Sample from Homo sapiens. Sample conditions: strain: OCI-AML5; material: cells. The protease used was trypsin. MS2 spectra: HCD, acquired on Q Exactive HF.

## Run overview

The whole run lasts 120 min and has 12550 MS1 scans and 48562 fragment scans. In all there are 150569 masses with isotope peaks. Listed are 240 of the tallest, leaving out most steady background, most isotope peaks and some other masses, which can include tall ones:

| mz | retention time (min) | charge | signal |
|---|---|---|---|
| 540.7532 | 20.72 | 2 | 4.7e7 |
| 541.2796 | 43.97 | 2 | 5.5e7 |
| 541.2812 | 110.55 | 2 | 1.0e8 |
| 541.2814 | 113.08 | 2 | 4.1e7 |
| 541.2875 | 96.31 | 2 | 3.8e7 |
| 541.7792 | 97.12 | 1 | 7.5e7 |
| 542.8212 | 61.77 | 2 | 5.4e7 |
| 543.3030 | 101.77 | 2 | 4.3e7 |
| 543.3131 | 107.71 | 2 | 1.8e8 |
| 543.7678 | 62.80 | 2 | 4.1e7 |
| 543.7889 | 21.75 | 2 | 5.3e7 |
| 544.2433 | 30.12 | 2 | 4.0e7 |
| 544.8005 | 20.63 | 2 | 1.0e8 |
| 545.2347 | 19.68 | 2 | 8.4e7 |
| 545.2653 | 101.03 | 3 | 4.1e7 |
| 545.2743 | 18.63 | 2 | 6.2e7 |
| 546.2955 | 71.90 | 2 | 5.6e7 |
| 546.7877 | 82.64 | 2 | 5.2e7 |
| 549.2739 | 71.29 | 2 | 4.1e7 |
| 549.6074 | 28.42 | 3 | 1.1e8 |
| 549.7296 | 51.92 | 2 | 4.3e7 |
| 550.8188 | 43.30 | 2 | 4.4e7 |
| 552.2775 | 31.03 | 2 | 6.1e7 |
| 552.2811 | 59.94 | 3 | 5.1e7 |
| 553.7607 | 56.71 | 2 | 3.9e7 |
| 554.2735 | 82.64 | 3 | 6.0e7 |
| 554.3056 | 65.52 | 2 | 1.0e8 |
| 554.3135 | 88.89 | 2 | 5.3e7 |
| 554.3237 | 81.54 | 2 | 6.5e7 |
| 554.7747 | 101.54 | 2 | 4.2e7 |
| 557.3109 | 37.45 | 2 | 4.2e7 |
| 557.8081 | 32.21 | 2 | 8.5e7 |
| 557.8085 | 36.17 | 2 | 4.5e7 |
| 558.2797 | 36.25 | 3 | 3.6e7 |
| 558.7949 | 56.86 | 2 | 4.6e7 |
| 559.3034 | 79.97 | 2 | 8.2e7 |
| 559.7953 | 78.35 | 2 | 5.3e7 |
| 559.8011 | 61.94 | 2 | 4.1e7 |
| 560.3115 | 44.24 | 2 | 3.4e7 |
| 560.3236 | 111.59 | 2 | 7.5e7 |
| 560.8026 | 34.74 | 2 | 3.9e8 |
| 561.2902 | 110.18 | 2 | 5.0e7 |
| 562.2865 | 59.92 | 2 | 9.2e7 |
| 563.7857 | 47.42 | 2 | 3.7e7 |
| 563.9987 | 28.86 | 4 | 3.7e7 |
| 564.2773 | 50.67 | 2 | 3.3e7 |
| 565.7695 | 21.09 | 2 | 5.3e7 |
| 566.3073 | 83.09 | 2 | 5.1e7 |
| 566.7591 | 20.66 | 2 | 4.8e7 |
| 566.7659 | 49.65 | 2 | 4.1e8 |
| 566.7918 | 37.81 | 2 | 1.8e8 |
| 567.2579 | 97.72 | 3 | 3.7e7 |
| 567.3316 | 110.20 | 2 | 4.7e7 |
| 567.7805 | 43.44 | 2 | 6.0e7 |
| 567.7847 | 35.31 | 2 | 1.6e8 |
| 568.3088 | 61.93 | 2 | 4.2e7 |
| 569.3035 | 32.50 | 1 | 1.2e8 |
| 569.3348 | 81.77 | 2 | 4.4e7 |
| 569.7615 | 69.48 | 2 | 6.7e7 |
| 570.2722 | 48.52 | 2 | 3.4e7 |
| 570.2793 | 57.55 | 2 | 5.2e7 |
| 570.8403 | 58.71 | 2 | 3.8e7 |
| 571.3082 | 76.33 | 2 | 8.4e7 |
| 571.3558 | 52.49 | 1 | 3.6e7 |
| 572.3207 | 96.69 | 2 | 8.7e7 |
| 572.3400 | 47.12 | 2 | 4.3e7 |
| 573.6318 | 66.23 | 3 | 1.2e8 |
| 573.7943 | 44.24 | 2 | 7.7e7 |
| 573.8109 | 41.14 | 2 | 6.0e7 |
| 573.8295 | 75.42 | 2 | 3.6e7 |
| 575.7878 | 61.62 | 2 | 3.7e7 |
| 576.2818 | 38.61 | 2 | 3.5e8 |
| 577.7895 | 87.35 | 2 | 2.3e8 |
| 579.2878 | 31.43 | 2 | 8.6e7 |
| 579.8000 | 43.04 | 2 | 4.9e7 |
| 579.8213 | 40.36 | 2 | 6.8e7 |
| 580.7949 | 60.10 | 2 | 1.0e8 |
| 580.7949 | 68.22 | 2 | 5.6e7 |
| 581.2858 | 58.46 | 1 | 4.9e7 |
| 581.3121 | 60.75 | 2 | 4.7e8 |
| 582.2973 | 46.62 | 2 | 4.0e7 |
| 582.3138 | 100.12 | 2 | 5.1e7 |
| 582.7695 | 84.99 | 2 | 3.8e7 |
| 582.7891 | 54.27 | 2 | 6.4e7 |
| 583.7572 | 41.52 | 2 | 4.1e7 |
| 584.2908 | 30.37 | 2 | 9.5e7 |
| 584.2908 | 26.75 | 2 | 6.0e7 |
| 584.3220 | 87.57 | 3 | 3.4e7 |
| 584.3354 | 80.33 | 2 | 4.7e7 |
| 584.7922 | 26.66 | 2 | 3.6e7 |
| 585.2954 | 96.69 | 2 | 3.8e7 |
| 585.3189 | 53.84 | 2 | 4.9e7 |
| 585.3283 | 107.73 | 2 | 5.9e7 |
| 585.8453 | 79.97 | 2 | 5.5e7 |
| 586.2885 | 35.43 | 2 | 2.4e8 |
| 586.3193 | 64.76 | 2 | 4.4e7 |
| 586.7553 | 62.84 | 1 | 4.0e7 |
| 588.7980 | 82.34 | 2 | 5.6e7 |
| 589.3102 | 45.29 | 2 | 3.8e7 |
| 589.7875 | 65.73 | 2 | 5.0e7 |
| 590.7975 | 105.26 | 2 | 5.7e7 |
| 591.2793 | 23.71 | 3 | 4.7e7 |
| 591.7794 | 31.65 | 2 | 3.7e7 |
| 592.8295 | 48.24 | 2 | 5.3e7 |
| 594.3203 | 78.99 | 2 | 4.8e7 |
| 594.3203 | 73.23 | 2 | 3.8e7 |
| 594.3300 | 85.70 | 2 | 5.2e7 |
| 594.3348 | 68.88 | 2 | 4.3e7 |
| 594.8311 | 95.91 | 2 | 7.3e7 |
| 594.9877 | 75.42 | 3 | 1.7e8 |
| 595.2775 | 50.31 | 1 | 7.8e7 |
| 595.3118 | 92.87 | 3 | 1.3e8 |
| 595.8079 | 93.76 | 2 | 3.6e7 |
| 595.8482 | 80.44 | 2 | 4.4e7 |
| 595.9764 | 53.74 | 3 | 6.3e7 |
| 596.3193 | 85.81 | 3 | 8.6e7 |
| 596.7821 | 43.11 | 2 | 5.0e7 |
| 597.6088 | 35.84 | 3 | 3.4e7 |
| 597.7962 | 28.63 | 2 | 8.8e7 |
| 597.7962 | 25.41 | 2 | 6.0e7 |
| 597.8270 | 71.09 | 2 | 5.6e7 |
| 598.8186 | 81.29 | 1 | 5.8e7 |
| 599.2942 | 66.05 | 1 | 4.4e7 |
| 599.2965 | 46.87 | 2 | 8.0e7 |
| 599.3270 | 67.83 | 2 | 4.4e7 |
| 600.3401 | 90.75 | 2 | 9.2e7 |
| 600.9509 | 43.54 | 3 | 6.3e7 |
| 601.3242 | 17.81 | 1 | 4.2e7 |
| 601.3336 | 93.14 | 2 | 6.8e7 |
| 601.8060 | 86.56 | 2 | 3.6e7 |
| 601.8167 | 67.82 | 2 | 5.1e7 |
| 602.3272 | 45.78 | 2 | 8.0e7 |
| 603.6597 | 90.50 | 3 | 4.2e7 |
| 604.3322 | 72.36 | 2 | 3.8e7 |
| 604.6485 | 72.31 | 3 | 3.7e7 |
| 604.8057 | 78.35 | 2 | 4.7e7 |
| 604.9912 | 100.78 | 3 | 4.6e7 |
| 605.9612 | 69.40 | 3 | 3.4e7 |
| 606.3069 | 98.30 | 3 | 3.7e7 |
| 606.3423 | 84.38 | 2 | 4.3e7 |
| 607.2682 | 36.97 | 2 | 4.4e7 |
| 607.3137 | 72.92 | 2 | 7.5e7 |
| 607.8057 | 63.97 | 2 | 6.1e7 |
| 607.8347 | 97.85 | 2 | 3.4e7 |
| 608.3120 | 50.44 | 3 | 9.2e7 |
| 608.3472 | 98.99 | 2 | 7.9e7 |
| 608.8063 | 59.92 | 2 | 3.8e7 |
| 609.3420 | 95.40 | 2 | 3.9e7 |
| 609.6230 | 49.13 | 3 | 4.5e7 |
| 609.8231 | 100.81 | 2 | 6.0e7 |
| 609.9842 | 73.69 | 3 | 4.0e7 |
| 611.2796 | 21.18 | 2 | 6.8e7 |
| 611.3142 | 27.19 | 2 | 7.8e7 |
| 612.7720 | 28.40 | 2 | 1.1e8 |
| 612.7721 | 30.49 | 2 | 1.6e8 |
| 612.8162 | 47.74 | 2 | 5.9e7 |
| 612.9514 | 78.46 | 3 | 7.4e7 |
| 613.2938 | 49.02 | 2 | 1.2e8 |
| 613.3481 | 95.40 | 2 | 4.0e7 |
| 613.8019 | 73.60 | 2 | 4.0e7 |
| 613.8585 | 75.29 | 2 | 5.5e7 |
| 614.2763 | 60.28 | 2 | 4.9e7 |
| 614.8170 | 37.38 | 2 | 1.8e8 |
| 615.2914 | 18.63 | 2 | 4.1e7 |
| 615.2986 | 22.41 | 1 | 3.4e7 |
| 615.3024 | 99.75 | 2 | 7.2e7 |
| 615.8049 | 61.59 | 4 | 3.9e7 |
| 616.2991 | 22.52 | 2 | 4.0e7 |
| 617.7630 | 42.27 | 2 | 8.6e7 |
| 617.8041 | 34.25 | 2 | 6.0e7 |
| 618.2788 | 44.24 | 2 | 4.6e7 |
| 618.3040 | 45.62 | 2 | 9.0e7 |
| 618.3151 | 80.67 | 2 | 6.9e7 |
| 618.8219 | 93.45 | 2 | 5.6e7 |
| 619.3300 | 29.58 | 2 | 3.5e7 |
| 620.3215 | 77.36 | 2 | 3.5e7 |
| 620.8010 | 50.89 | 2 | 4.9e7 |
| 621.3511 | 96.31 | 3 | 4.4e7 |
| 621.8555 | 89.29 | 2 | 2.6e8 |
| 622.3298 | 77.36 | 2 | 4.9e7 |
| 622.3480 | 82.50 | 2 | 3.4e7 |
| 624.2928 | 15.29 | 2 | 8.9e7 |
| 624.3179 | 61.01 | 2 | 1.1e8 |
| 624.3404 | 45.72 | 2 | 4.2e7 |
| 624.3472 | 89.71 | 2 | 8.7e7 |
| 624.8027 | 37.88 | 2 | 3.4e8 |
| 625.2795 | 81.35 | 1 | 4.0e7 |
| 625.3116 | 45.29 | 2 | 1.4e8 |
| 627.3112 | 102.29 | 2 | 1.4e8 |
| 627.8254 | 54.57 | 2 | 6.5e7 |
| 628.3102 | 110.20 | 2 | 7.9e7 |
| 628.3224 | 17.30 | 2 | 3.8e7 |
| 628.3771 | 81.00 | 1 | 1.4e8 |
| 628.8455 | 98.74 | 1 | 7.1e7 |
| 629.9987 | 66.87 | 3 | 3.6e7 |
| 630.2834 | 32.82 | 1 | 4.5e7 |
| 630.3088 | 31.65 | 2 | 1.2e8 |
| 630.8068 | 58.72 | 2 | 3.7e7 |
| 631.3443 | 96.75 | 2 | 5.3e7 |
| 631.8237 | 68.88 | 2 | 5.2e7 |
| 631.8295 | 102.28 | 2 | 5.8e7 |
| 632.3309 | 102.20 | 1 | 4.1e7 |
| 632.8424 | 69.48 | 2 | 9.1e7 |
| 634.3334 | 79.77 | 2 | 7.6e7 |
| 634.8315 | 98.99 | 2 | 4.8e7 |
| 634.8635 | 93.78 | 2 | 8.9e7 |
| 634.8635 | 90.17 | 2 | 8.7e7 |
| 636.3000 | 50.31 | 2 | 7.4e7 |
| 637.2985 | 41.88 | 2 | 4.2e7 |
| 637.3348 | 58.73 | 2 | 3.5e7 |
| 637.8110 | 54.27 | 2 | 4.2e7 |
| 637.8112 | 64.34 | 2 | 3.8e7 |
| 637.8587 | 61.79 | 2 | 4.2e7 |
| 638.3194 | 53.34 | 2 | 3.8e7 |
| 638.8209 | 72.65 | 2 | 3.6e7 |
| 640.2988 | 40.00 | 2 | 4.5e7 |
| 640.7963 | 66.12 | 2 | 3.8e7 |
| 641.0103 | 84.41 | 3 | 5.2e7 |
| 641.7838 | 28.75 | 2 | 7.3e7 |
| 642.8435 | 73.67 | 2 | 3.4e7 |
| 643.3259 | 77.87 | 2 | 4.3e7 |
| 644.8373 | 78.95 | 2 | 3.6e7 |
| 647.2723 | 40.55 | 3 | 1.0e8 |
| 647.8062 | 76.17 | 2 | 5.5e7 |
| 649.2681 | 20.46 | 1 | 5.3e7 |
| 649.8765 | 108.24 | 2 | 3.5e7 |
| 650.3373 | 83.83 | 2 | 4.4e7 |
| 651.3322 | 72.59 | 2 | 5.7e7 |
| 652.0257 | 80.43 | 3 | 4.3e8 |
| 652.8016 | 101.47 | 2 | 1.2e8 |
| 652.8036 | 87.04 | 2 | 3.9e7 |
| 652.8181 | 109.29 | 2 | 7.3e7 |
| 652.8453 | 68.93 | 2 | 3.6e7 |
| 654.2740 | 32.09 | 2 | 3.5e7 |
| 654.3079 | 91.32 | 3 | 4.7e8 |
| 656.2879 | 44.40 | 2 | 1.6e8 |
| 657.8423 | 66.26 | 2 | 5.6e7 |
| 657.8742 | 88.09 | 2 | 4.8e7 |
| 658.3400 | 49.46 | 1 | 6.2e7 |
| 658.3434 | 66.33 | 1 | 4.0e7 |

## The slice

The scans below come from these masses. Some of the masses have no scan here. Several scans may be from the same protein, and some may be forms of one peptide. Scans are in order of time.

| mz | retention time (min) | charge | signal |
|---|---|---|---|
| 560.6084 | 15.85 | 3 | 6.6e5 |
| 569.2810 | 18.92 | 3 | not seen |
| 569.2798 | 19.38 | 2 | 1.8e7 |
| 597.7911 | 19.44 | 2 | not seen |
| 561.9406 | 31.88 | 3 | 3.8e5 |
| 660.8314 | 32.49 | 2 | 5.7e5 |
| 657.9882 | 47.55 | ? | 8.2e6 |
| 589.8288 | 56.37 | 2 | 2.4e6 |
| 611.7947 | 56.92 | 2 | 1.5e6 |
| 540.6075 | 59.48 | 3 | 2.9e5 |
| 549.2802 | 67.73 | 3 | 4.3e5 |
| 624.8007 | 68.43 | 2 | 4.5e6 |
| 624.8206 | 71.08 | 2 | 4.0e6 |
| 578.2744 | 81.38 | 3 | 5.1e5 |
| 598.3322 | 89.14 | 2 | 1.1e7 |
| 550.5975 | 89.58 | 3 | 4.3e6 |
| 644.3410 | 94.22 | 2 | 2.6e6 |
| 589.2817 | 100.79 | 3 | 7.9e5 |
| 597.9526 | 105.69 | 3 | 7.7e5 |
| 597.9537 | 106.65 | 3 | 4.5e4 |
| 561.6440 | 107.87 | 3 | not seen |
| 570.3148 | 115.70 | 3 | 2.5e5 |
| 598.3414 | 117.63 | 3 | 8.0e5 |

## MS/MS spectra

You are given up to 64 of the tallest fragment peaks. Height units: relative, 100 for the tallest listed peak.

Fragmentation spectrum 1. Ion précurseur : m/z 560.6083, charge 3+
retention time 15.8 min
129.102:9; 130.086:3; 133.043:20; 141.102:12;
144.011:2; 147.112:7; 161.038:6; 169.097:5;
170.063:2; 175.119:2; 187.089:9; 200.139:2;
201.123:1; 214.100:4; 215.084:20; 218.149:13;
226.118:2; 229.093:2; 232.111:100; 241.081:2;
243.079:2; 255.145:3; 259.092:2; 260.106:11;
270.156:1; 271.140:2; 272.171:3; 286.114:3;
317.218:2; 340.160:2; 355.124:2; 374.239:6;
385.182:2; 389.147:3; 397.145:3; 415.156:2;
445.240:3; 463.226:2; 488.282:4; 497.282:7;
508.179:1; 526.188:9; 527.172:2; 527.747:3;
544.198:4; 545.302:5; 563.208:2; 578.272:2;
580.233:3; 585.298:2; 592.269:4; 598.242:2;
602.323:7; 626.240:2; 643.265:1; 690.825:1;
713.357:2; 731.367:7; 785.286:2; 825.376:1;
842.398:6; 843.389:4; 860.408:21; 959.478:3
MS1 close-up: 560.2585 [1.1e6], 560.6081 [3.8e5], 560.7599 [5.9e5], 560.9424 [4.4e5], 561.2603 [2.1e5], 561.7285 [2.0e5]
First choice: RRPEEQEEEPQPR
Chance of being right: 90%
Source protein: RNA polymerase II subunit A C-terminal domain phosphatase (CTDP1, Q9Y5B0)
Assigned peaks:
- y4, 497.282
- b9++, 592.269
- b8++, 527.747
- y2-NH3, 255.145
- y2, 272.171
- y1, 175.119
- b7++, 463.226
- b4++, 270.156

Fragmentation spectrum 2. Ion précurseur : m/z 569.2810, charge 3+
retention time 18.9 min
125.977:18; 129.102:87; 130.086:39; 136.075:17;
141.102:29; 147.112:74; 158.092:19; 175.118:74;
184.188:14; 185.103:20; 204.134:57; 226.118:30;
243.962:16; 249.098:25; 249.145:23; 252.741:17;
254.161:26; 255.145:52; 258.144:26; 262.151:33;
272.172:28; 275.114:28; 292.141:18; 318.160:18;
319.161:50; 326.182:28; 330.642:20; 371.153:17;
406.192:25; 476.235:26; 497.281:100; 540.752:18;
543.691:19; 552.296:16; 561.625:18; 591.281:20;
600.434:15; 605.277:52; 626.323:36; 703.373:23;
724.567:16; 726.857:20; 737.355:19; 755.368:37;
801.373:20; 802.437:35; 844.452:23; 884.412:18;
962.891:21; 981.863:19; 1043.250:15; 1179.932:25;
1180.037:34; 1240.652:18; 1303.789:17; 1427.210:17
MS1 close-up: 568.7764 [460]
Compared with scan 1, this peptide measures about 26.02 Da heavier. Shared peaks include scan 1's y1, y2 and y4. Shifted by that mass, divided by the ion's charge: scan 1's b7++ to 476.235, b8++ to 540.752, b9++ to 605.277.
First choice: [Delta:H(2)C(2)]-RRPEEQEEEPQPR
Chance of being right: 70%
Source protein: RNA polymerase II subunit A C-terminal domain phosphatase (CTDP1, Q9Y5B0), if the peptide is right
Assigned peaks:
- y4, 497.281
- y1, 175.118
- y2-NH3, 255.145
- b9++, 605.277
- y6, 755.368
- y5, 626.323
- y2, 272.172
- b7++, 476.235
- y2-H2O, 254.161
- y4++, 249.145
- y1-NH3, 158.092
- y6-H2O, 737.355
- b8++, 540.752
- y7, 884.412

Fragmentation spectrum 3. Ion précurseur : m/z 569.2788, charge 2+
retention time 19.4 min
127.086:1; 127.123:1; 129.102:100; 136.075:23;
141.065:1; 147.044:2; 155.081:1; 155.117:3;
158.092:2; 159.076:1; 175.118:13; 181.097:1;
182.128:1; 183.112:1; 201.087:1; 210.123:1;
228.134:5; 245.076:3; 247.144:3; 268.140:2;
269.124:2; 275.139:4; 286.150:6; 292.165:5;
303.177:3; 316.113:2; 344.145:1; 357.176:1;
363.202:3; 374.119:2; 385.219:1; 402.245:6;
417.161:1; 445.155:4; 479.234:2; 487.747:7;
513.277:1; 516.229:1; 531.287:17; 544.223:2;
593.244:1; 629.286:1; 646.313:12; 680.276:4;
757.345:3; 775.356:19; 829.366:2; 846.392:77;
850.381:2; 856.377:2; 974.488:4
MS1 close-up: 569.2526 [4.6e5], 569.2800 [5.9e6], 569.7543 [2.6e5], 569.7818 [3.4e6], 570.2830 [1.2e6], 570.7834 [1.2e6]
First choice: YKAEDEVQR
Chance of being right: 99%
Source protein: Heat shock 70 kDa protein 1A (HSPA1A, P0DMV8) (or a close relative)
Assigned peaks:
- y7, 846.392
- Y immonium, 136.075
- y6, 775.356
- y4, 531.287
- y1, 175.118
- y5, 646.313
- y8++, 487.747
- y3, 402.245
- y2-NH3, 286.150
- int(VQ), 228.134
- b2, 292.165
- b2-NH3, 275.139
- int(AEDE), 445.155
- y8, 974.488
- int(ED), 245.076
- b3, 363.202
- y6-H2O, 757.345
- y2, 303.177
- y8-NH3++, 479.234
- int(AED), 316.113
- y1-NH3, 158.092
- y7-NH3, 829.366
- int(EDE), 374.119
- y3-NH3, 385.219
- int(AE), 201.087
- int(DEV), 344.145
- int(EVQ), 357.176
- y5-NH3, 629.286
- y4-H2O, 513.277

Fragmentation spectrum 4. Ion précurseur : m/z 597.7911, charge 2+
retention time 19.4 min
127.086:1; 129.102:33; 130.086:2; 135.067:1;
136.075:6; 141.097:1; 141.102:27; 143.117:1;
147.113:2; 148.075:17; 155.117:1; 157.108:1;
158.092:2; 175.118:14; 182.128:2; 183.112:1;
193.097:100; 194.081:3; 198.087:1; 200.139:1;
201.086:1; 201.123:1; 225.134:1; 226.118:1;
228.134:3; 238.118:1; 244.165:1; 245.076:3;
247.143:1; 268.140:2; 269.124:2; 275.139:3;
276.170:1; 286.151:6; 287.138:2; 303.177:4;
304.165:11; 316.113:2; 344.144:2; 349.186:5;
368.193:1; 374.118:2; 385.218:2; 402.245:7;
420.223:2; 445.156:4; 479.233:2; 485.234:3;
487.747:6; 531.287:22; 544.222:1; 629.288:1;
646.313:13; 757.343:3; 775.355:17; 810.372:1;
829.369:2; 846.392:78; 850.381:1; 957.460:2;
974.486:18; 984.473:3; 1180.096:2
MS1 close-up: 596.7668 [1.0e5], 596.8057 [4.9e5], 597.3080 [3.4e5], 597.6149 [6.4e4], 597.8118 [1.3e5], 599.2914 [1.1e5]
Relative to scan 3, this peptide measures about 57.02 Da heavier. Shared peaks include scan 3's y2, y3, y4, y5, y6, y7, y8 and y8++. Moved by the same mass: that scan's b2 to 349.186, b3 to 420.223.
First choice: [Carbamidomethyl]-YKAEDEVQR
Chance of being right: 90%
Source protein: Heat shock 70 kDa protein 1A (HSPA1A, P0DMV8) (or a close relative)
Assigned peaks:
- a1, 193.097
- y7, 846.392
- y4, 531.287
- y8, 974.486
- y6, 775.355
- y1, 175.118
- y5, 646.313
- y3, 402.245
- Y immonium, 136.075
- y8++, 487.747
- y2-NH3, 286.151
- b2, 349.186
- int(AEDE), 445.156
- y2, 303.177
- int(VQ), 228.134
- b4++, 275.139
- y6-H2O, 757.343
- int(ED), 245.076
- y1-NH3, 158.092
- int(AED), 316.113
- y8-NH3, 957.460
- y8-NH3++, 479.233
- b3, 420.223
- int(DEV), 344.144
- y3-NH3, 385.218
- int(EDE), 374.118
- y7-NH3, 829.369
- y5-NH3, 629.288
- int(AE), 201.086
- y1-H2O, 157.108
- int(KA), 200.139

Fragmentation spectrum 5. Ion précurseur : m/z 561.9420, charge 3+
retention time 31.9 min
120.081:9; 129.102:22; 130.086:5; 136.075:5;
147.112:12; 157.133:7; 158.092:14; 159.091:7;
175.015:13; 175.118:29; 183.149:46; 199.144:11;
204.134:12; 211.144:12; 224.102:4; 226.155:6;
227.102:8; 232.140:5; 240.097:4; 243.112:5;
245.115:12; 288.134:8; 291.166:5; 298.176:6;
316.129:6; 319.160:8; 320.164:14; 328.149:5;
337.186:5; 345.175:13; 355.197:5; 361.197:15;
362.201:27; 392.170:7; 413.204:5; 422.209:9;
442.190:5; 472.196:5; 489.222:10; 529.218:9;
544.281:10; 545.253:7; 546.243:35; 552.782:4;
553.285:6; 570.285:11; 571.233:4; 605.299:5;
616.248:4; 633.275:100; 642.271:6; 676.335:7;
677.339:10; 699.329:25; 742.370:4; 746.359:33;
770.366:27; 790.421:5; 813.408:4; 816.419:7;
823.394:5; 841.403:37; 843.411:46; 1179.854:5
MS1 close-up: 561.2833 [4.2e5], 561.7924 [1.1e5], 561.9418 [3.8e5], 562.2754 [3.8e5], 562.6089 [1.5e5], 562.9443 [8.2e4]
First choice: KPESQEAAPLSGPC[Carbamidomethyl]GR
Chance of being right: 99%
Source protein: Testisin (PRSS21, Q9Y6M0)
Assigned peaks:
- y6, 633.275
- y8, 843.411
- int(PL-CO), 183.149
- b8, 841.403
- y5, 546.243
- y7, 746.359
- y1, 175.118
- b7, 770.366
- b6, 699.329
- y1-NH3, 158.092
- int(PL), 211.144
- y4++, 245.115
- b5, 570.285
- y4, 489.222
- y8++, 422.209
- y5-NH3, 529.218
- int(PE), 227.102
- y3, 392.170
- int(PLS), 298.176
- b2, 226.155
- int(PESQEA), 642.271
- b3, 355.197
- y8-H2O++, 413.204
- y4-NH3, 472.196
- y2, 232.140
- b3-H2O, 337.186
- int(PESQ), 442.190
- b8-H2O, 823.394
- int(PESQE), 571.233
- a7, 742.370
- a8, 813.408
- y6-NH3, 616.248

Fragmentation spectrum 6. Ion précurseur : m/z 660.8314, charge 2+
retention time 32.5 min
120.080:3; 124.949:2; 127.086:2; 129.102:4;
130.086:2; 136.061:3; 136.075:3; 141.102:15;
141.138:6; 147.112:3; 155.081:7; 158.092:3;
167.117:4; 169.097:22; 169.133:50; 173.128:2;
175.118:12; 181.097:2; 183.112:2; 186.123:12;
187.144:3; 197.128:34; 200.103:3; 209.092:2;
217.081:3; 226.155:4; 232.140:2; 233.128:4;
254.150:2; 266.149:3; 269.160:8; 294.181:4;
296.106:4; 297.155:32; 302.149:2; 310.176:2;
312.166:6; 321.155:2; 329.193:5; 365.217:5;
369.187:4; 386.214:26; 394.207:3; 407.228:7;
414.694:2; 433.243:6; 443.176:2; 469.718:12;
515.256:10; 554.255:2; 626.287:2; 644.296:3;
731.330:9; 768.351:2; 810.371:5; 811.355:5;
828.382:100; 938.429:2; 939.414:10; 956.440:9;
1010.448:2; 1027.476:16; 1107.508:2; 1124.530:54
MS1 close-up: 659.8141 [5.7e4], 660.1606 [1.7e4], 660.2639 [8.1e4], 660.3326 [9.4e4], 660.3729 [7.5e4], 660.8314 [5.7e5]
First choice: [Delta:H(2)C(2)]-VAPAQPSEEGPGR
Chance of being right: 85%
Source protein: Eukaryotic translation initiation factor 4B (EIF4B, P23588)
Assigned peaks:
- y8, 828.382
- y11, 1124.530
- a2, 169.133
- b2, 197.128
- int(PAQ), 297.155
- y4, 386.214
- int(AP), 169.097
- y10, 1027.476
- int(AP-CO), 141.102
- y9-H2O++, 469.718
- y1, 175.118
- y9-NH3, 939.414
- y5, 515.256
- y9, 956.440
- y7, 731.330
- int(GP), 155.081
- y3-NH3, 312.166
- y8-NH3, 811.355
- b4, 365.217
- y3, 329.193
- y8-H2O, 810.371
- b3, 294.181
- y4-NH3, 369.187
- y6, 644.296
- int(PAQP), 394.207
- int(SE), 217.081
- int(AQ), 200.103
- y1-NH3, 158.092
- y8++, 414.694
- int(PSEE), 443.176
- y10-NH3, 1010.448
- y9-H2O, 938.429
- y11-NH3++, 554.255
- y2, 232.140
- y11-NH3, 1107.508
- int(GP-CO), 127.086
- y6-H2O, 626.287

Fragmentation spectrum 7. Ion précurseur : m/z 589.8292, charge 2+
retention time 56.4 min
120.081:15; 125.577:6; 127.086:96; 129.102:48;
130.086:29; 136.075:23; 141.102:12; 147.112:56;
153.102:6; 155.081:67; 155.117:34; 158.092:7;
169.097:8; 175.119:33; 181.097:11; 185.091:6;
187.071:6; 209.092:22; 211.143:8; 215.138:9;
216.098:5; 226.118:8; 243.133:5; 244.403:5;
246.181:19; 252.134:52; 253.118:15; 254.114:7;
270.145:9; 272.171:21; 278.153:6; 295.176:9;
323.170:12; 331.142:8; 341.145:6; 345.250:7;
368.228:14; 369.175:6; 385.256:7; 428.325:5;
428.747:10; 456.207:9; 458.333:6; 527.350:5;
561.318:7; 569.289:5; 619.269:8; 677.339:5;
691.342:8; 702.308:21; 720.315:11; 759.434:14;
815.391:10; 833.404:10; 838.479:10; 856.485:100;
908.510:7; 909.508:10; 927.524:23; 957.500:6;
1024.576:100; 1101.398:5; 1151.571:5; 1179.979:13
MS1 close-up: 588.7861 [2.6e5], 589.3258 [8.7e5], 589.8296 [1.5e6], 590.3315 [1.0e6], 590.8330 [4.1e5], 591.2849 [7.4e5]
First choice: GPPAPSSSLPIR
Chance of being right: 99%
Source protein: RNA polymerase II subunit A C-terminal domain phosphatase (CTDP1, Q9Y5B0)
Assigned peaks:
- y10, 1024.576
- y8, 856.485
- a2, 127.086
- b2, 155.081
- b3, 252.134
- y1, 175.119
- y9, 927.524
- y3-NH3, 368.228
- y7, 759.434
- b4, 323.170
- int(PA-CO), 141.102
- y9-H2O, 909.508
- y8-H2O, 838.479
- y8++, 428.747
- a4, 295.176
- int(LP), 211.143
- int(PA), 169.097
- y11++, 561.318
- y3, 385.256
- y1-NH3, 158.092
- int(PS), 185.091
- int(PSSSLP), 569.289

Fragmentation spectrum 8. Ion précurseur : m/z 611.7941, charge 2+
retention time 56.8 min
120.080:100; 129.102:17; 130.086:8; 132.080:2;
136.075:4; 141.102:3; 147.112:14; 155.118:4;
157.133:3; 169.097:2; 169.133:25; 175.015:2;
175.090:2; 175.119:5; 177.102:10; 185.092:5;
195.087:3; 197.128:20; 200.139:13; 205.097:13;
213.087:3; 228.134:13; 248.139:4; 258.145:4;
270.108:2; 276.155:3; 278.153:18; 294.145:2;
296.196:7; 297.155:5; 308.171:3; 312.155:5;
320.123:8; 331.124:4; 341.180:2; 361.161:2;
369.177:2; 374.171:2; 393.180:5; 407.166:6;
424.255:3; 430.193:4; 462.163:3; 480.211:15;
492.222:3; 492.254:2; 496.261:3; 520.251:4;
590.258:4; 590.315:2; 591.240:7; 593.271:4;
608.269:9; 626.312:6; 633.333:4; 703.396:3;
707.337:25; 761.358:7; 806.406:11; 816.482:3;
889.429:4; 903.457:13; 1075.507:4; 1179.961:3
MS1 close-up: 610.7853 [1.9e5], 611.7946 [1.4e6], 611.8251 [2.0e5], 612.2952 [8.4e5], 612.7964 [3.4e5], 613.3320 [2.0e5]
First choice: FGDPVVQSDMK
Chance of being right: 99%
Source protein: Heat shock 70 kDa protein 1A (HSPA1A, P0DMV8)
Assigned peaks:
- F immonium, 120.080
- int(PV-CO), 169.133
- y6, 707.337
- int(PV), 197.128
- y2, 278.153
- y1-H2O, 129.102
- y4, 480.211
- y1, 147.112
- int(VQ-CO), 200.139
- y8, 903.457
- int(VQ), 228.134
- b2, 205.097
- y7, 806.406
- a2, 177.102
- y5, 608.269
- b3, 320.123
- y1-NH3, 130.086
- y5-NH3, 591.240
- int(PVV), 296.196
- int(PVVQSD), 626.312
- int(DP-CO), 185.092
- int(DPV), 312.155
- y3, 393.180
- int(QSD), 331.124
- y5-H2O, 590.258
- int(VQSD), 430.193
- y10, 1075.507
- int(DP), 213.087
- int(PVVQ), 424.255
- int(QSDM), 462.163
- int(GDPV), 369.177
- int(GDP), 270.108

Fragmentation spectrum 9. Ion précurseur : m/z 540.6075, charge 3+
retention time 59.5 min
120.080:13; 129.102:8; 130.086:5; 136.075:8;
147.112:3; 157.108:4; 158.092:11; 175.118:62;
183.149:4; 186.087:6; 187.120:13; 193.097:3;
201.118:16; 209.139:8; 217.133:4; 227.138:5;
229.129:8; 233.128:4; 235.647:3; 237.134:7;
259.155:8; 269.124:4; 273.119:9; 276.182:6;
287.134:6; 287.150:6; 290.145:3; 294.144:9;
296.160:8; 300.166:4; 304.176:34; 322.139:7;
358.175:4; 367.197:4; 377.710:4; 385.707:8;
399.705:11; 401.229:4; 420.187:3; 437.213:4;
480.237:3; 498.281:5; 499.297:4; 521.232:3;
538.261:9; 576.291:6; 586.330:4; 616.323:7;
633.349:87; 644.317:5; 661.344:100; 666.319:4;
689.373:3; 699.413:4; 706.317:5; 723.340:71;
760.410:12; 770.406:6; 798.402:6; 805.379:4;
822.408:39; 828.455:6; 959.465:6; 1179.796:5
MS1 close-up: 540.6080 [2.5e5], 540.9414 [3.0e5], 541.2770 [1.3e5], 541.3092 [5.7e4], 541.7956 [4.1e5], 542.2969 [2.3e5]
First choice: RFPPYHVGQTFDR
Chance of being right: 99%
Source protein: Y-box-binding protein 3 (YBX3, P16989)
Assigned peaks:
- b5, 661.344
- a5, 633.349
- y6, 723.340
- y1, 175.118
- y7, 822.408
- b2, 304.176
- b3++, 201.118
- F immonium, 120.080
- b6++, 399.705
- y1-NH3, 158.092
- y4, 538.261
- y2-NH3, 273.119
- int(HV-CO), 209.139
- Y immonium, 136.075
- int(HV), 237.134
- b6, 798.402
- a6, 770.406
- int(GQ), 186.087
- y8, 959.465
- a2, 276.182
- int(GQT), 287.134
- b2-NH3, 287.150
- b5-NH3, 644.317
- y6-NH3, 706.317
- b4, 498.281
- b3, 401.229
- y1-H2O, 157.108
- int(PPY), 358.175
- y3, 437.213
- y7-NH3, 805.379
- int(GQT-H2O), 269.124
- y5, 666.319
- y4-NH3, 521.232
- y3-NH3, 420.187
- y2, 290.145
- y8++, 480.237

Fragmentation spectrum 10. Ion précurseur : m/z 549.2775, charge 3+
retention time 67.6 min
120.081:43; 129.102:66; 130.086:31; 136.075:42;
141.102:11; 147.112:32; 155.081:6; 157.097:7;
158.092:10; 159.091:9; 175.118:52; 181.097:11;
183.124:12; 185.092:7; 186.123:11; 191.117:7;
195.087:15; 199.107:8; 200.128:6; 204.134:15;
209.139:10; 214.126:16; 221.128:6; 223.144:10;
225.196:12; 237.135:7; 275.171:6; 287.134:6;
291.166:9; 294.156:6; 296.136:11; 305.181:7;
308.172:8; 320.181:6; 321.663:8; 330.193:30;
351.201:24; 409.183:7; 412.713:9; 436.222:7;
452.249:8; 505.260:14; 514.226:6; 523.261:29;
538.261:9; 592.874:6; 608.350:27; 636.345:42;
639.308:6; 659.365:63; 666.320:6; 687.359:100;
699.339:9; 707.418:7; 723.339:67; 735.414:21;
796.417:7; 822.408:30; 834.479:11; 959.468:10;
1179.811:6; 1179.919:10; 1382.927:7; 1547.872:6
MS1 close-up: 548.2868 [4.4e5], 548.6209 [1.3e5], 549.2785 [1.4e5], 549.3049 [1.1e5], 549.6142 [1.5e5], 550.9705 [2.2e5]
Against scan 9, the neutral mass is about 26.01 Da heavier. Shared peaks include scan 9's y1, y4, y5, y6, y7 and y8. Shifted by that mass, divided by the ion's charge: that scan's b2 to 330.193, b3++ to 214.126, b5 to 687.359, b6++ to 412.713.
First choice: [Delta:H(2)C(2)]-RFPPYHVGQTFDR
Chance of being right: 85%
Source protein: Y-box-binding protein 3 (YBX3, P16989)
Assigned peaks:
- b5, 687.359
- y6, 723.339
- a5, 659.365
- y1, 175.118
- F immonium, 120.081
- Y immonium, 136.075
- b2, 330.193
- y7, 822.408
- b3++, 214.126
- b1, 183.124
- y1-NH3, 158.092
- y8, 959.468
- y4, 538.261
- b6++, 412.713
- int(HVG), 294.156
- int(GQT), 287.134
- y5, 666.320

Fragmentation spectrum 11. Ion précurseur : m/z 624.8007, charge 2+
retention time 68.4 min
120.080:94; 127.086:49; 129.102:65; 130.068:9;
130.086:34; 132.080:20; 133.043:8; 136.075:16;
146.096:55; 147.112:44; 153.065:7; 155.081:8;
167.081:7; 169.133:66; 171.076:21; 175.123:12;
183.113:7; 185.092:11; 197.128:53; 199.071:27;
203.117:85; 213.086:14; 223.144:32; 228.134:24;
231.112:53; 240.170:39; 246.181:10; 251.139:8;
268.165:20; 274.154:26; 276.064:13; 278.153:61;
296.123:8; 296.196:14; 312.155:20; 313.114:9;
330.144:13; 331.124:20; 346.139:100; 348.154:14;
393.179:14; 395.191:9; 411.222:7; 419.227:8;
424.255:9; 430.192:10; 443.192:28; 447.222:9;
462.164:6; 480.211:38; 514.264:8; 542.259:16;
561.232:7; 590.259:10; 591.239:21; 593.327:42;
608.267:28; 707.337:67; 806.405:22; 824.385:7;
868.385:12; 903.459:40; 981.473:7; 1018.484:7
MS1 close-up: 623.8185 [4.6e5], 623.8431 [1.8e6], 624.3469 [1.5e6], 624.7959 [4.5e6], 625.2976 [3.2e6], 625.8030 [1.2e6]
Compared with scan 8, the neutral mass is about 26.01 Da heavier. Recurring here: scan 8's y1, y2, y3, y4, y5, y6, y7 and y8. Moved by the same mass: that scan's b2 to 231.112, b3 to 346.139.
First choice: [Delta:H(2)C(2)]-FGDPVVQSDMK
Chance of being right: 90%
Source protein: Heat shock 70 kDa protein 1A (HSPA1A, P0DMV8)
Assigned peaks:
- b3, 346.139
- F immonium, 120.080
- a2, 203.117
- y6, 707.337
- int(PV-CO), 169.133
- y1-H2O, 129.102
- y2, 278.153
- a1, 146.096
- b2, 231.112
- int(PV), 197.128
- y1, 147.112
- y8, 903.459
- y4, 480.211
- y1-NH3, 130.086
- b4, 443.192
- y5, 608.267
- int(VQ), 228.134
- y7, 806.405
- y5-NH3, 591.239
- int(QSD), 331.124
- int(DPV), 312.155
- b5, 542.259
- int(PVV), 296.196
- int(DP), 213.086
- y3, 393.179
- int(DP-CO), 185.092
- y5-H2O, 590.259
- int(VQSD), 430.192
- int(PVVQ), 424.255
- y7-NH3++, 395.191
- int(QSD-H2O), 313.114
- y5-NH3++, 296.123
- a5, 514.264
- y9, 1018.484
- int(DPVV), 411.222
- int(QSDM), 462.164

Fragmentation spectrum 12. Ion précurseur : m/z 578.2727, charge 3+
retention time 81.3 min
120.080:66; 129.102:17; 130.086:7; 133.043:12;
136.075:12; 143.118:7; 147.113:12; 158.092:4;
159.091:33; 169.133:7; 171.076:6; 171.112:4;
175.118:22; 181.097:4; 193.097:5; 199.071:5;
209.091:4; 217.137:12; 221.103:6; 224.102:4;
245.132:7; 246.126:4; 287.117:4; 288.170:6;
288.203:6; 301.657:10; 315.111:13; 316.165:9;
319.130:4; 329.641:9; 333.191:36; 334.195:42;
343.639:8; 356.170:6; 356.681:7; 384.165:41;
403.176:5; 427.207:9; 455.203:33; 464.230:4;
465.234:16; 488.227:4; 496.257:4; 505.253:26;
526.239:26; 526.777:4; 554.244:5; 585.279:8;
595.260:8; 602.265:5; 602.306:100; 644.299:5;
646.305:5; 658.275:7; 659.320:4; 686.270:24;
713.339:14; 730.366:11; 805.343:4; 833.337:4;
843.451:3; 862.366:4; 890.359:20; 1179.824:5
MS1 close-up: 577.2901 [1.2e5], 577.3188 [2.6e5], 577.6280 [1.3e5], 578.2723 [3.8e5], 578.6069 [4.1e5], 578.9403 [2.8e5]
First choice: [Delta:H(2)C(2)]-YGHAAC[Carbamidomethyl]FGLQPGC[Carbamidomethyl]LR
Chance of being right: 85%
Source protein: Thimet oligopeptidase (THOP1, P52888)
Assigned peaks:
- y5, 602.306
- F immonium, 120.080
- b3, 384.165
- b4, 455.203
- y4, 505.253
- b5, 526.239
- b6, 686.270
- y1, 175.118
- b8, 890.359
- y6-NH3, 713.339
- int(PGC[Carbamidomethyl]), 315.111
- Y immonium, 136.075
- C(cam) immonium, 133.043
- y6, 730.366
- y5++, 301.657
- a4, 427.207
- y5-NH3, 585.279
- b6++, 343.639
- int(GL-CO), 143.118
- a6, 658.275
- y2, 288.203
- a3, 356.170
- int(GL), 171.112
- y1-NH3, 158.092
- b7, 833.337
- a7, 805.343
- y4-NH3, 488.227
- a8, 862.366
- y7, 843.451

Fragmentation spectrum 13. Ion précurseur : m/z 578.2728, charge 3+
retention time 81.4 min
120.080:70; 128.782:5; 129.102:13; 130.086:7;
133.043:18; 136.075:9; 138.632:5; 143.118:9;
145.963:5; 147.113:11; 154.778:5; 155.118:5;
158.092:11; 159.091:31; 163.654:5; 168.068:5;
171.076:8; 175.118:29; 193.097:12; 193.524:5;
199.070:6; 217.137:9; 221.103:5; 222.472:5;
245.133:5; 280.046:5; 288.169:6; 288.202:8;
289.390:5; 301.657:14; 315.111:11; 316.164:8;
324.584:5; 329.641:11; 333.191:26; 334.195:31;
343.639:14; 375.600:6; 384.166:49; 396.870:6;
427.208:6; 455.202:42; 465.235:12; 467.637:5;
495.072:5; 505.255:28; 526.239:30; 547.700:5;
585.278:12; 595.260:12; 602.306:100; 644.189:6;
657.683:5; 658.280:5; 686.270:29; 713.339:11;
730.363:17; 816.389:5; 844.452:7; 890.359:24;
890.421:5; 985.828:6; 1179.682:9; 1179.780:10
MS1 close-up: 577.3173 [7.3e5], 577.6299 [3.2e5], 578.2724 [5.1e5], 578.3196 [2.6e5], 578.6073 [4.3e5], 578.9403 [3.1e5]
The same precursor as scan 12 and at about the same time. Shared peaks include scan 12's b6++, b8, y1, y2, y4, y5, y5++ and y6.
First choice: [Delta:H(2)C(2)]-YGHAAC[Carbamidomethyl]FGLQPGC[Carbamidomethyl]LR
Chance of being right: 90%
Source protein: Thimet oligopeptidase (THOP1, P52888)
Assigned peaks:
- y5, 602.306
- F immonium, 120.080
- b3, 384.166
- b4, 455.202
- b5, 526.239
- y1, 175.118
- b6, 686.270
- y4, 505.255
- b8, 890.359
- C(cam) immonium, 133.043
- y6, 730.363
- b6++, 343.639
- y5++, 301.657
- y5-NH3, 585.278
- int(PGC[Carbamidomethyl]), 315.111
- y1-NH3, 158.092
- y6-NH3, 713.339
- Y immonium, 136.075
- y2, 288.202
- a4, 427.208
- a6, 658.280

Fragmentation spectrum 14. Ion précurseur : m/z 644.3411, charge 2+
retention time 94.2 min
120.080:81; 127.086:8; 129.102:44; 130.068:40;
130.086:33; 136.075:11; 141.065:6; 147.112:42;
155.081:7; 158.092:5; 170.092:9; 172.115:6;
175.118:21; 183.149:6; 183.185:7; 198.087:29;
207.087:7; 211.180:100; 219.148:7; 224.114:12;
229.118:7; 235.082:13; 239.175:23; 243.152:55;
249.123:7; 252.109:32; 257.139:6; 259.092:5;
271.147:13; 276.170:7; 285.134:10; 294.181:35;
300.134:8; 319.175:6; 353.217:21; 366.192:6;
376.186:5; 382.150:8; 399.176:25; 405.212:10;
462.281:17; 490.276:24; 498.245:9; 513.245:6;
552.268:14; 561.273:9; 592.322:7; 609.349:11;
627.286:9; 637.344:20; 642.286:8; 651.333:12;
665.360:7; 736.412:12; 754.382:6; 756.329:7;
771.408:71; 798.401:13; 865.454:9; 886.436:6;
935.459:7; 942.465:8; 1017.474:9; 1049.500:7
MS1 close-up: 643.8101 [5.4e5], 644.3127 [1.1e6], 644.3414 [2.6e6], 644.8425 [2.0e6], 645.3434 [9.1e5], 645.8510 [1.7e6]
First choice: [Delta:H(2)C(2)]-LVNHFVEEFK
Chance of being right: 90%
Source protein: Heat shock 70 kDa protein 1A (HSPA1A, P0DMV8)
Assigned peaks:
- a2, 211.180
- F immonium, 120.080
- y1-H2O, 129.102
- y1, 147.112
- y2, 294.181
- y1-NH3, 130.086
- int(NH), 252.109
- int(NHF), 399.176
- b4, 490.276
- b2, 239.175
- b3, 353.217
- b5, 637.344
- a4, 462.281
- y4, 552.268
- y6, 798.401
- int(NH-CO), 224.114
- y5, 651.333
- b6, 736.412
- a5, 609.349
- y3-H2O, 405.212
- int(HF), 285.134
- b7, 865.454
- int(VNHF), 498.245
- int(VE), 229.118
- y8, 1049.500
- y7, 935.459
- y2-H2O, 276.170
- b5++, 319.175
- int(HFVE), 513.245
- int(HF-CO), 257.139
- int(FVE), 376.186
- int(EE), 259.092

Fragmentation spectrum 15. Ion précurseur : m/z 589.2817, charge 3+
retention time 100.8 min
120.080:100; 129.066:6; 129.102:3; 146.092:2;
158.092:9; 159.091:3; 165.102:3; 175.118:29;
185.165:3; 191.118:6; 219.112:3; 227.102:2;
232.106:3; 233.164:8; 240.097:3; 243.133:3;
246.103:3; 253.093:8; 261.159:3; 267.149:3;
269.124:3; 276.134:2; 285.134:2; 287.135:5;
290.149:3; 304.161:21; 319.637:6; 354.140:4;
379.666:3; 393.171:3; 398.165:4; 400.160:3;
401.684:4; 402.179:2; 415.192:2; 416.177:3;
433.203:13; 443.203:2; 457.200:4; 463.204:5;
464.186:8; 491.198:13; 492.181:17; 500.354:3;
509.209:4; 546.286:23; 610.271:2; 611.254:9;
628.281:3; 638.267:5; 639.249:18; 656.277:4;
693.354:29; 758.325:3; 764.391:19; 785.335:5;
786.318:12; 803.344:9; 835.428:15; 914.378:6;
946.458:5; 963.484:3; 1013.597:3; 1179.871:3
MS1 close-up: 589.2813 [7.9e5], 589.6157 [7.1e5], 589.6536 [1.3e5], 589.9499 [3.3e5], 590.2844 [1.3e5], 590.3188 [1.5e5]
First choice: QQDHFFQAAFLEER
Chance of being right: 99%
Source protein: Pleckstrin (PLEK, P08567)
Assigned peaks:
- F immonium, 120.080
- y5, 693.354
- y1, 175.118
- y4, 546.286
- y2, 304.161
- y6, 764.391
- b5-NH3, 639.249
- b4-NH3, 492.181
- y7, 835.428
- y3, 433.203
- b4-H2O, 491.198
- b6-NH3, 786.318
- b6, 803.344
- y1-NH3, 158.092
- int(DH), 253.093
- int(FL-CO), 233.164
- b5-H2O++, 319.637
- b7-NH3, 914.378
- int(AF-CO), 191.118
- b5-H2O, 638.267
- b6-H2O, 785.335
- y8-NH3, 946.458
- y2-NH3, 287.135
- b4, 509.209
- b3-H2O, 354.140
- b7-H2O++, 457.200
- b5, 656.277
- int(LE), 243.133
- int(FL), 261.159
- int(AF), 219.112
- b2-NH3, 240.097
- int(AAF), 290.149
- y8, 963.484
- int(DHF), 400.160
- b4-H2O++, 246.103
- a5, 628.281
- y3-NH3, 416.177
- b6-H2O++, 393.171
- b6++, 402.179
- y3-H2O, 415.192
- int(FQ), 276.134
- int(HF), 285.134

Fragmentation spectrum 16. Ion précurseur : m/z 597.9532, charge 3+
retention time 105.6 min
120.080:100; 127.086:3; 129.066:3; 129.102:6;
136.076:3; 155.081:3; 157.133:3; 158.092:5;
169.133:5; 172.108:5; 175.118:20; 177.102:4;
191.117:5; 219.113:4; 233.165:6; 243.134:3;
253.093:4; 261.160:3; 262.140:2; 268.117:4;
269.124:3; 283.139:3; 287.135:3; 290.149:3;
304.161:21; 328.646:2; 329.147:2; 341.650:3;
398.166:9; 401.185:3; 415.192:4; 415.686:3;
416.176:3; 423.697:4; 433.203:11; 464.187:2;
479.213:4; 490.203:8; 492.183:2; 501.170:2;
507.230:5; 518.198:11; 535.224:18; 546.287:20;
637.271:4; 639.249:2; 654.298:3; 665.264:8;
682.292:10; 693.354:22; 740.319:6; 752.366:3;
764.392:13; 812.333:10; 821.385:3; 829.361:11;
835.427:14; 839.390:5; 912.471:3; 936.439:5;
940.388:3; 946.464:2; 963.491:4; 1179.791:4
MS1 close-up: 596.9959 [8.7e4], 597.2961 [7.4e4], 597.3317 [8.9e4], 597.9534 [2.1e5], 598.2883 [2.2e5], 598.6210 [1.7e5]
Relative to scan 15, the neutral mass is about 26.01 Da heavier. The peaks in common include that scan's y1, y2, y3, y4, y5, y6, y7 and y8. Moved by the same mass: scan 15's b4 to 535.224, b5 to 682.292, b6 to 829.361.
First choice: [Delta:H(2)C(2)]-QQDHFFQAAFLEER
Chance of being right: 90%
Source protein: Pleckstrin (PLEK, P08567)
Assigned peaks:
- F immonium, 120.080
- y5, 693.354
- y2, 304.161
- y1, 175.118
- y4, 546.287
- b4, 535.224
- y7, 835.427
- y6, 764.392
- b4-NH3, 518.198
- b6, 829.361
- y3, 433.203
- b6-NH3, 812.333
- b5, 682.292
- b3, 398.166
- b5-NH3, 665.264
- int(FL-CO), 233.165
- a4, 507.230
- y1-NH3, 158.092
- int(AF-CO), 191.117
- int(DH), 253.093
- y3-H2O, 415.192
- y8, 963.491
- b7++, 479.213
- int(AF), 219.113
- b4++, 268.117
- a1, 127.086
- b1, 155.081
- y2-NH3, 287.135
- b2, 283.139
- int(LE), 243.134
- b5++, 341.650
- b7-NH3, 940.388
- int(AAF), 290.149
- a5, 654.298
- y3-NH3, 416.176
- int(FL), 261.160
- y8-NH3, 946.464

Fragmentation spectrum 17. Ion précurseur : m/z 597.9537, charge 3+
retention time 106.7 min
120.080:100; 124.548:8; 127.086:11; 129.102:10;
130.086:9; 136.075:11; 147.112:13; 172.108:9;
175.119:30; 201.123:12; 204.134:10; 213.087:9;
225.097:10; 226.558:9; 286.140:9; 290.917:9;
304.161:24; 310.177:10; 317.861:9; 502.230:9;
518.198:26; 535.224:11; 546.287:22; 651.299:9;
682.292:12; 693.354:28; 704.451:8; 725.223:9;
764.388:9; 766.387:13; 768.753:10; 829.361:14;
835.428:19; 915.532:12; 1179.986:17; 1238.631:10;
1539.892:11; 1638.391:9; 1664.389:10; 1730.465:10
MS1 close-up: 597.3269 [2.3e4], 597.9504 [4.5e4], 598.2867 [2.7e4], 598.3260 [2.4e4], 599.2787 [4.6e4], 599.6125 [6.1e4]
Same precursor as scan 16. The peaks in common include that scan's b5, b6, y1, y2, y4, y5, y6 and y7.
First choice: [Delta:H(2)C(2)]-QQDHFFQAAFLEER
Chance of being right: 85%
Source protein: Pleckstrin (PLEK, P08567)
Assigned peaks:
- F immonium, 120.080
- y1, 175.119
- y5, 693.354
- b4-NH3, 518.198
- y2, 304.161
- y4, 546.287
- y7, 835.428
- b6, 829.361
- b5, 682.292
- b4, 535.224
- a1, 127.086
- y6, 764.388

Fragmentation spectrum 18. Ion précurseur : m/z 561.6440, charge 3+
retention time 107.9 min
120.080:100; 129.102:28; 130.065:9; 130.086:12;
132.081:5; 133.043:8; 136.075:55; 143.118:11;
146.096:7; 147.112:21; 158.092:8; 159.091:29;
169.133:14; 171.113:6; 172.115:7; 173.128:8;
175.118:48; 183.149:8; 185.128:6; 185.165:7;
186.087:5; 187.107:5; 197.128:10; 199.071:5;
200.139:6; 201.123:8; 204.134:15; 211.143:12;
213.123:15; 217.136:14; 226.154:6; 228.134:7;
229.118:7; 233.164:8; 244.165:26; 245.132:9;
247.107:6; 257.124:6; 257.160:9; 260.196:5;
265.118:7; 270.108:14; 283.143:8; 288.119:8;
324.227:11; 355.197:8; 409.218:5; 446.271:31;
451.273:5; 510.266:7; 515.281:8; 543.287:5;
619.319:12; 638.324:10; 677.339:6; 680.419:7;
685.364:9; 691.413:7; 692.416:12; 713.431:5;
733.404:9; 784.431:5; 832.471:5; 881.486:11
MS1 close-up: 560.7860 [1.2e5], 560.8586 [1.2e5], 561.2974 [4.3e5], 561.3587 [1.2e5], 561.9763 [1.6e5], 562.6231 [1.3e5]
First choice: MIAGQVLDINLAAEPK
Chance of being right: 90%
Source protein: Heterogeneous nuclear ribonucleoproteins C1/C2 (HNRNPC, P07910)
Assigned peaks:
- y1-H2O, 129.102
- y2, 244.165
- y1, 147.112
- a2, 217.136
- y1-NH3, 130.086
- b2, 245.132
- y5, 515.281
- y3-H2O, 355.197
- y2-H2O, 226.154
- y3++, 187.107

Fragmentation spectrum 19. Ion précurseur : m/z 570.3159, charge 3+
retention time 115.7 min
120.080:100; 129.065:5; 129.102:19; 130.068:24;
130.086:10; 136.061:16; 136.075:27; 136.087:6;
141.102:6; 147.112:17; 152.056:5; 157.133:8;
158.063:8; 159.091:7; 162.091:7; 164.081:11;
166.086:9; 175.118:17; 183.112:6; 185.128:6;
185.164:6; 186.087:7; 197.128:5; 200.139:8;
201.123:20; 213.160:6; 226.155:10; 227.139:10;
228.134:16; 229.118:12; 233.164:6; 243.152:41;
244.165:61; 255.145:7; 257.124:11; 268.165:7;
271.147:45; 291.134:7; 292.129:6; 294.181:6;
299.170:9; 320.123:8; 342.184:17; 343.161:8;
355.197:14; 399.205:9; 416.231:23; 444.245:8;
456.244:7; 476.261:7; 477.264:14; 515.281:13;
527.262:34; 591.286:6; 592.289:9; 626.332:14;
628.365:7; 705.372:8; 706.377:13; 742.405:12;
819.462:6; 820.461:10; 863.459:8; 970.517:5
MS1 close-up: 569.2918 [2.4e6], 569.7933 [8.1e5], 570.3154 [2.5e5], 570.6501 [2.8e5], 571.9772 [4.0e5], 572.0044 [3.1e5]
Compared with scan 18, this peptide measures about 26.02 Da heavier. Shared peaks include that scan's y1, y2 and y5. Moved by the same mass: scan 18's b2 to 271.147.
First choice: [Delta:H(2)C(2)]-MIAGQVLDINLAAEPK
Chance of being right: 90%
Source protein: Heterogeneous nuclear ribonucleoproteins C1/C2 (HNRNPC, P07910)
Assigned peaks:
- y2, 244.165
- b2, 271.147
- a2, 243.152
- b5, 527.262
- a1, 130.068
- y1-H2O, 129.102
- y1, 147.112
- b3, 342.184
- b6, 626.332
- y3-H2O, 355.197
- y5, 515.281
- y7, 742.405
- int(AGQ), 257.124
- y2-H2O, 226.155
- y2-NH3, 227.139
- y1-NH3, 130.086
- b4, 399.205
- int(NLA), 299.170
- b1, 158.063
- y4, 444.245
- int(DIN), 343.161
- y6, 628.365
- int(QVLD), 456.244
- y9, 970.517

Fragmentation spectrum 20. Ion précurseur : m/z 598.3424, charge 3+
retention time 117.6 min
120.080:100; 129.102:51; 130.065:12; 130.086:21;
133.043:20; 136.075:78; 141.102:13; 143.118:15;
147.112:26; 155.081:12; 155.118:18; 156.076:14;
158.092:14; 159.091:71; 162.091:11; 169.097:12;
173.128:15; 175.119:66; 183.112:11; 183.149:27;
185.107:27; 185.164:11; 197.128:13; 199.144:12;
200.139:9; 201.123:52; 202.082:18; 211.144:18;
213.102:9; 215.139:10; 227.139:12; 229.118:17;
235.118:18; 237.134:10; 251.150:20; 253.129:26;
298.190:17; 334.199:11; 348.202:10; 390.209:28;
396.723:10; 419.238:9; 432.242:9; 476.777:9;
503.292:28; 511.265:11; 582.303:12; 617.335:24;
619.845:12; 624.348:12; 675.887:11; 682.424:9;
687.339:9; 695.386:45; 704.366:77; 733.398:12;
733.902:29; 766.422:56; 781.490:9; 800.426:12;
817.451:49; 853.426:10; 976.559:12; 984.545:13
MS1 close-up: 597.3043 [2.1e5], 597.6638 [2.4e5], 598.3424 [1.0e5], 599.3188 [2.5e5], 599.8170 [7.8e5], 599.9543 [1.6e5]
First choice: APLHYLAPLLSNLSQR
Chance of being right: 99%
Source protein: Protein HGH1 homolog (HGH1, Q9BTY7)
Assigned peaks:
- Y immonium, 136.075
- y6, 704.366
- y1, 175.119
- b7, 766.422
- y7, 817.451
- b6, 695.386
- y3, 390.209
- y4, 503.292
- y5, 617.335
- y1-NH3, 158.092
- a2, 141.102
- b5, 582.303
- b9, 976.559
- int(PLHYL), 624.348
- b2, 169.097
- y7-NH3, 800.426
- int(PLHY), 511.265
- int(PLH), 348.202
- y6-NH3, 687.339
- b8++, 432.242
- b4, 419.238

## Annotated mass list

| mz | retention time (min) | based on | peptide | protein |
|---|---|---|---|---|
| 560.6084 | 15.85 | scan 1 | RRPEEQEEEPQPR | CTDP1 |
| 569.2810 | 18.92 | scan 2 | [Delta:H(2)C(2)]-RRPEEQEEEPQPR (uncertain) | CTDP1, if the peptide is right |
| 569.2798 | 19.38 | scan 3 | YKAEDEVQR | HSPA1A (or a close relative) |
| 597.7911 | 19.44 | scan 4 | [Carbamidomethyl]-YKAEDEVQR | HSPA1A (or a close relative) |
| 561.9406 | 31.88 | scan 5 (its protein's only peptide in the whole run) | KPESQEAAPLSGPC[Carbamidomethyl]GR | PRSS21 (rests on one peptide) |
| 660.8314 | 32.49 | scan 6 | [Delta:H(2)C(2)]-VAPAQPSEEGPGR | EIF4B |
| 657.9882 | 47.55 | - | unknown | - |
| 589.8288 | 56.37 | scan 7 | GPPAPSSSLPIR | CTDP1 |
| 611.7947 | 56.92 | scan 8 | FGDPVVQSDMK | HSPA1A |
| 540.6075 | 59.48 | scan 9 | RFPPYHVGQTFDR | YBX3 |
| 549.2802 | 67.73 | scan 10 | [Delta:H(2)C(2)]-RFPPYHVGQTFDR | YBX3 |
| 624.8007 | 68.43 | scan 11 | [Delta:H(2)C(2)]-FGDPVVQSDMK | HSPA1A |
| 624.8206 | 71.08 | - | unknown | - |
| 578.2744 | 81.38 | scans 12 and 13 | [Delta:H(2)C(2)]-YGHAAC[Carbamidomethyl]FGLQPGC[Carbamidomethyl]LR | THOP1 |
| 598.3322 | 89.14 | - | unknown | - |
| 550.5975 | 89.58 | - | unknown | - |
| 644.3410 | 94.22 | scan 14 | [Delta:H(2)C(2)]-LVNHFVEEFK | HSPA1A |
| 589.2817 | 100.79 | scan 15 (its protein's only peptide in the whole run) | QQDHFFQAAFLEER | PLEK (rests on one peptide) |
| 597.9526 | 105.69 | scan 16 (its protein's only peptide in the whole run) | [Delta:H(2)C(2)]-QQDHFFQAAFLEER | PLEK (rests on one peptide) |
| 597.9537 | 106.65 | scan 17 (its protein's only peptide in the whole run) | [Delta:H(2)C(2)]-QQDHFFQAAFLEER | PLEK (rests on one peptide) |
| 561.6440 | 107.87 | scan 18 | MIAGQVLDINLAAEPK | HNRNPC |
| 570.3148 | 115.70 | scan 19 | [Delta:H(2)C(2)]-MIAGQVLDINLAAEPK | HNRNPC |
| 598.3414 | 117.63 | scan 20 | APLHYLAPLLSNLSQR | HGH1 |

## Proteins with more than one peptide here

- Scans 1 and 7: 2 peptides of RNA polymerase II subunit A C-terminal domain phosphatase (CTDP1, Q9Y5B0). These scans cover residues 788-799 and 877-889 of its 961 residues. Scan 2 may belong here too.
- Scans 3, 4, 8, 11 and 14: 3 peptides of Heat shock 70 kDa protein 1A (HSPA1A, P0DMV8). These scans cover residues 78-88, 237-246 and 525-533 of its 641 residues. 1 of the peptides could also come from a close relative.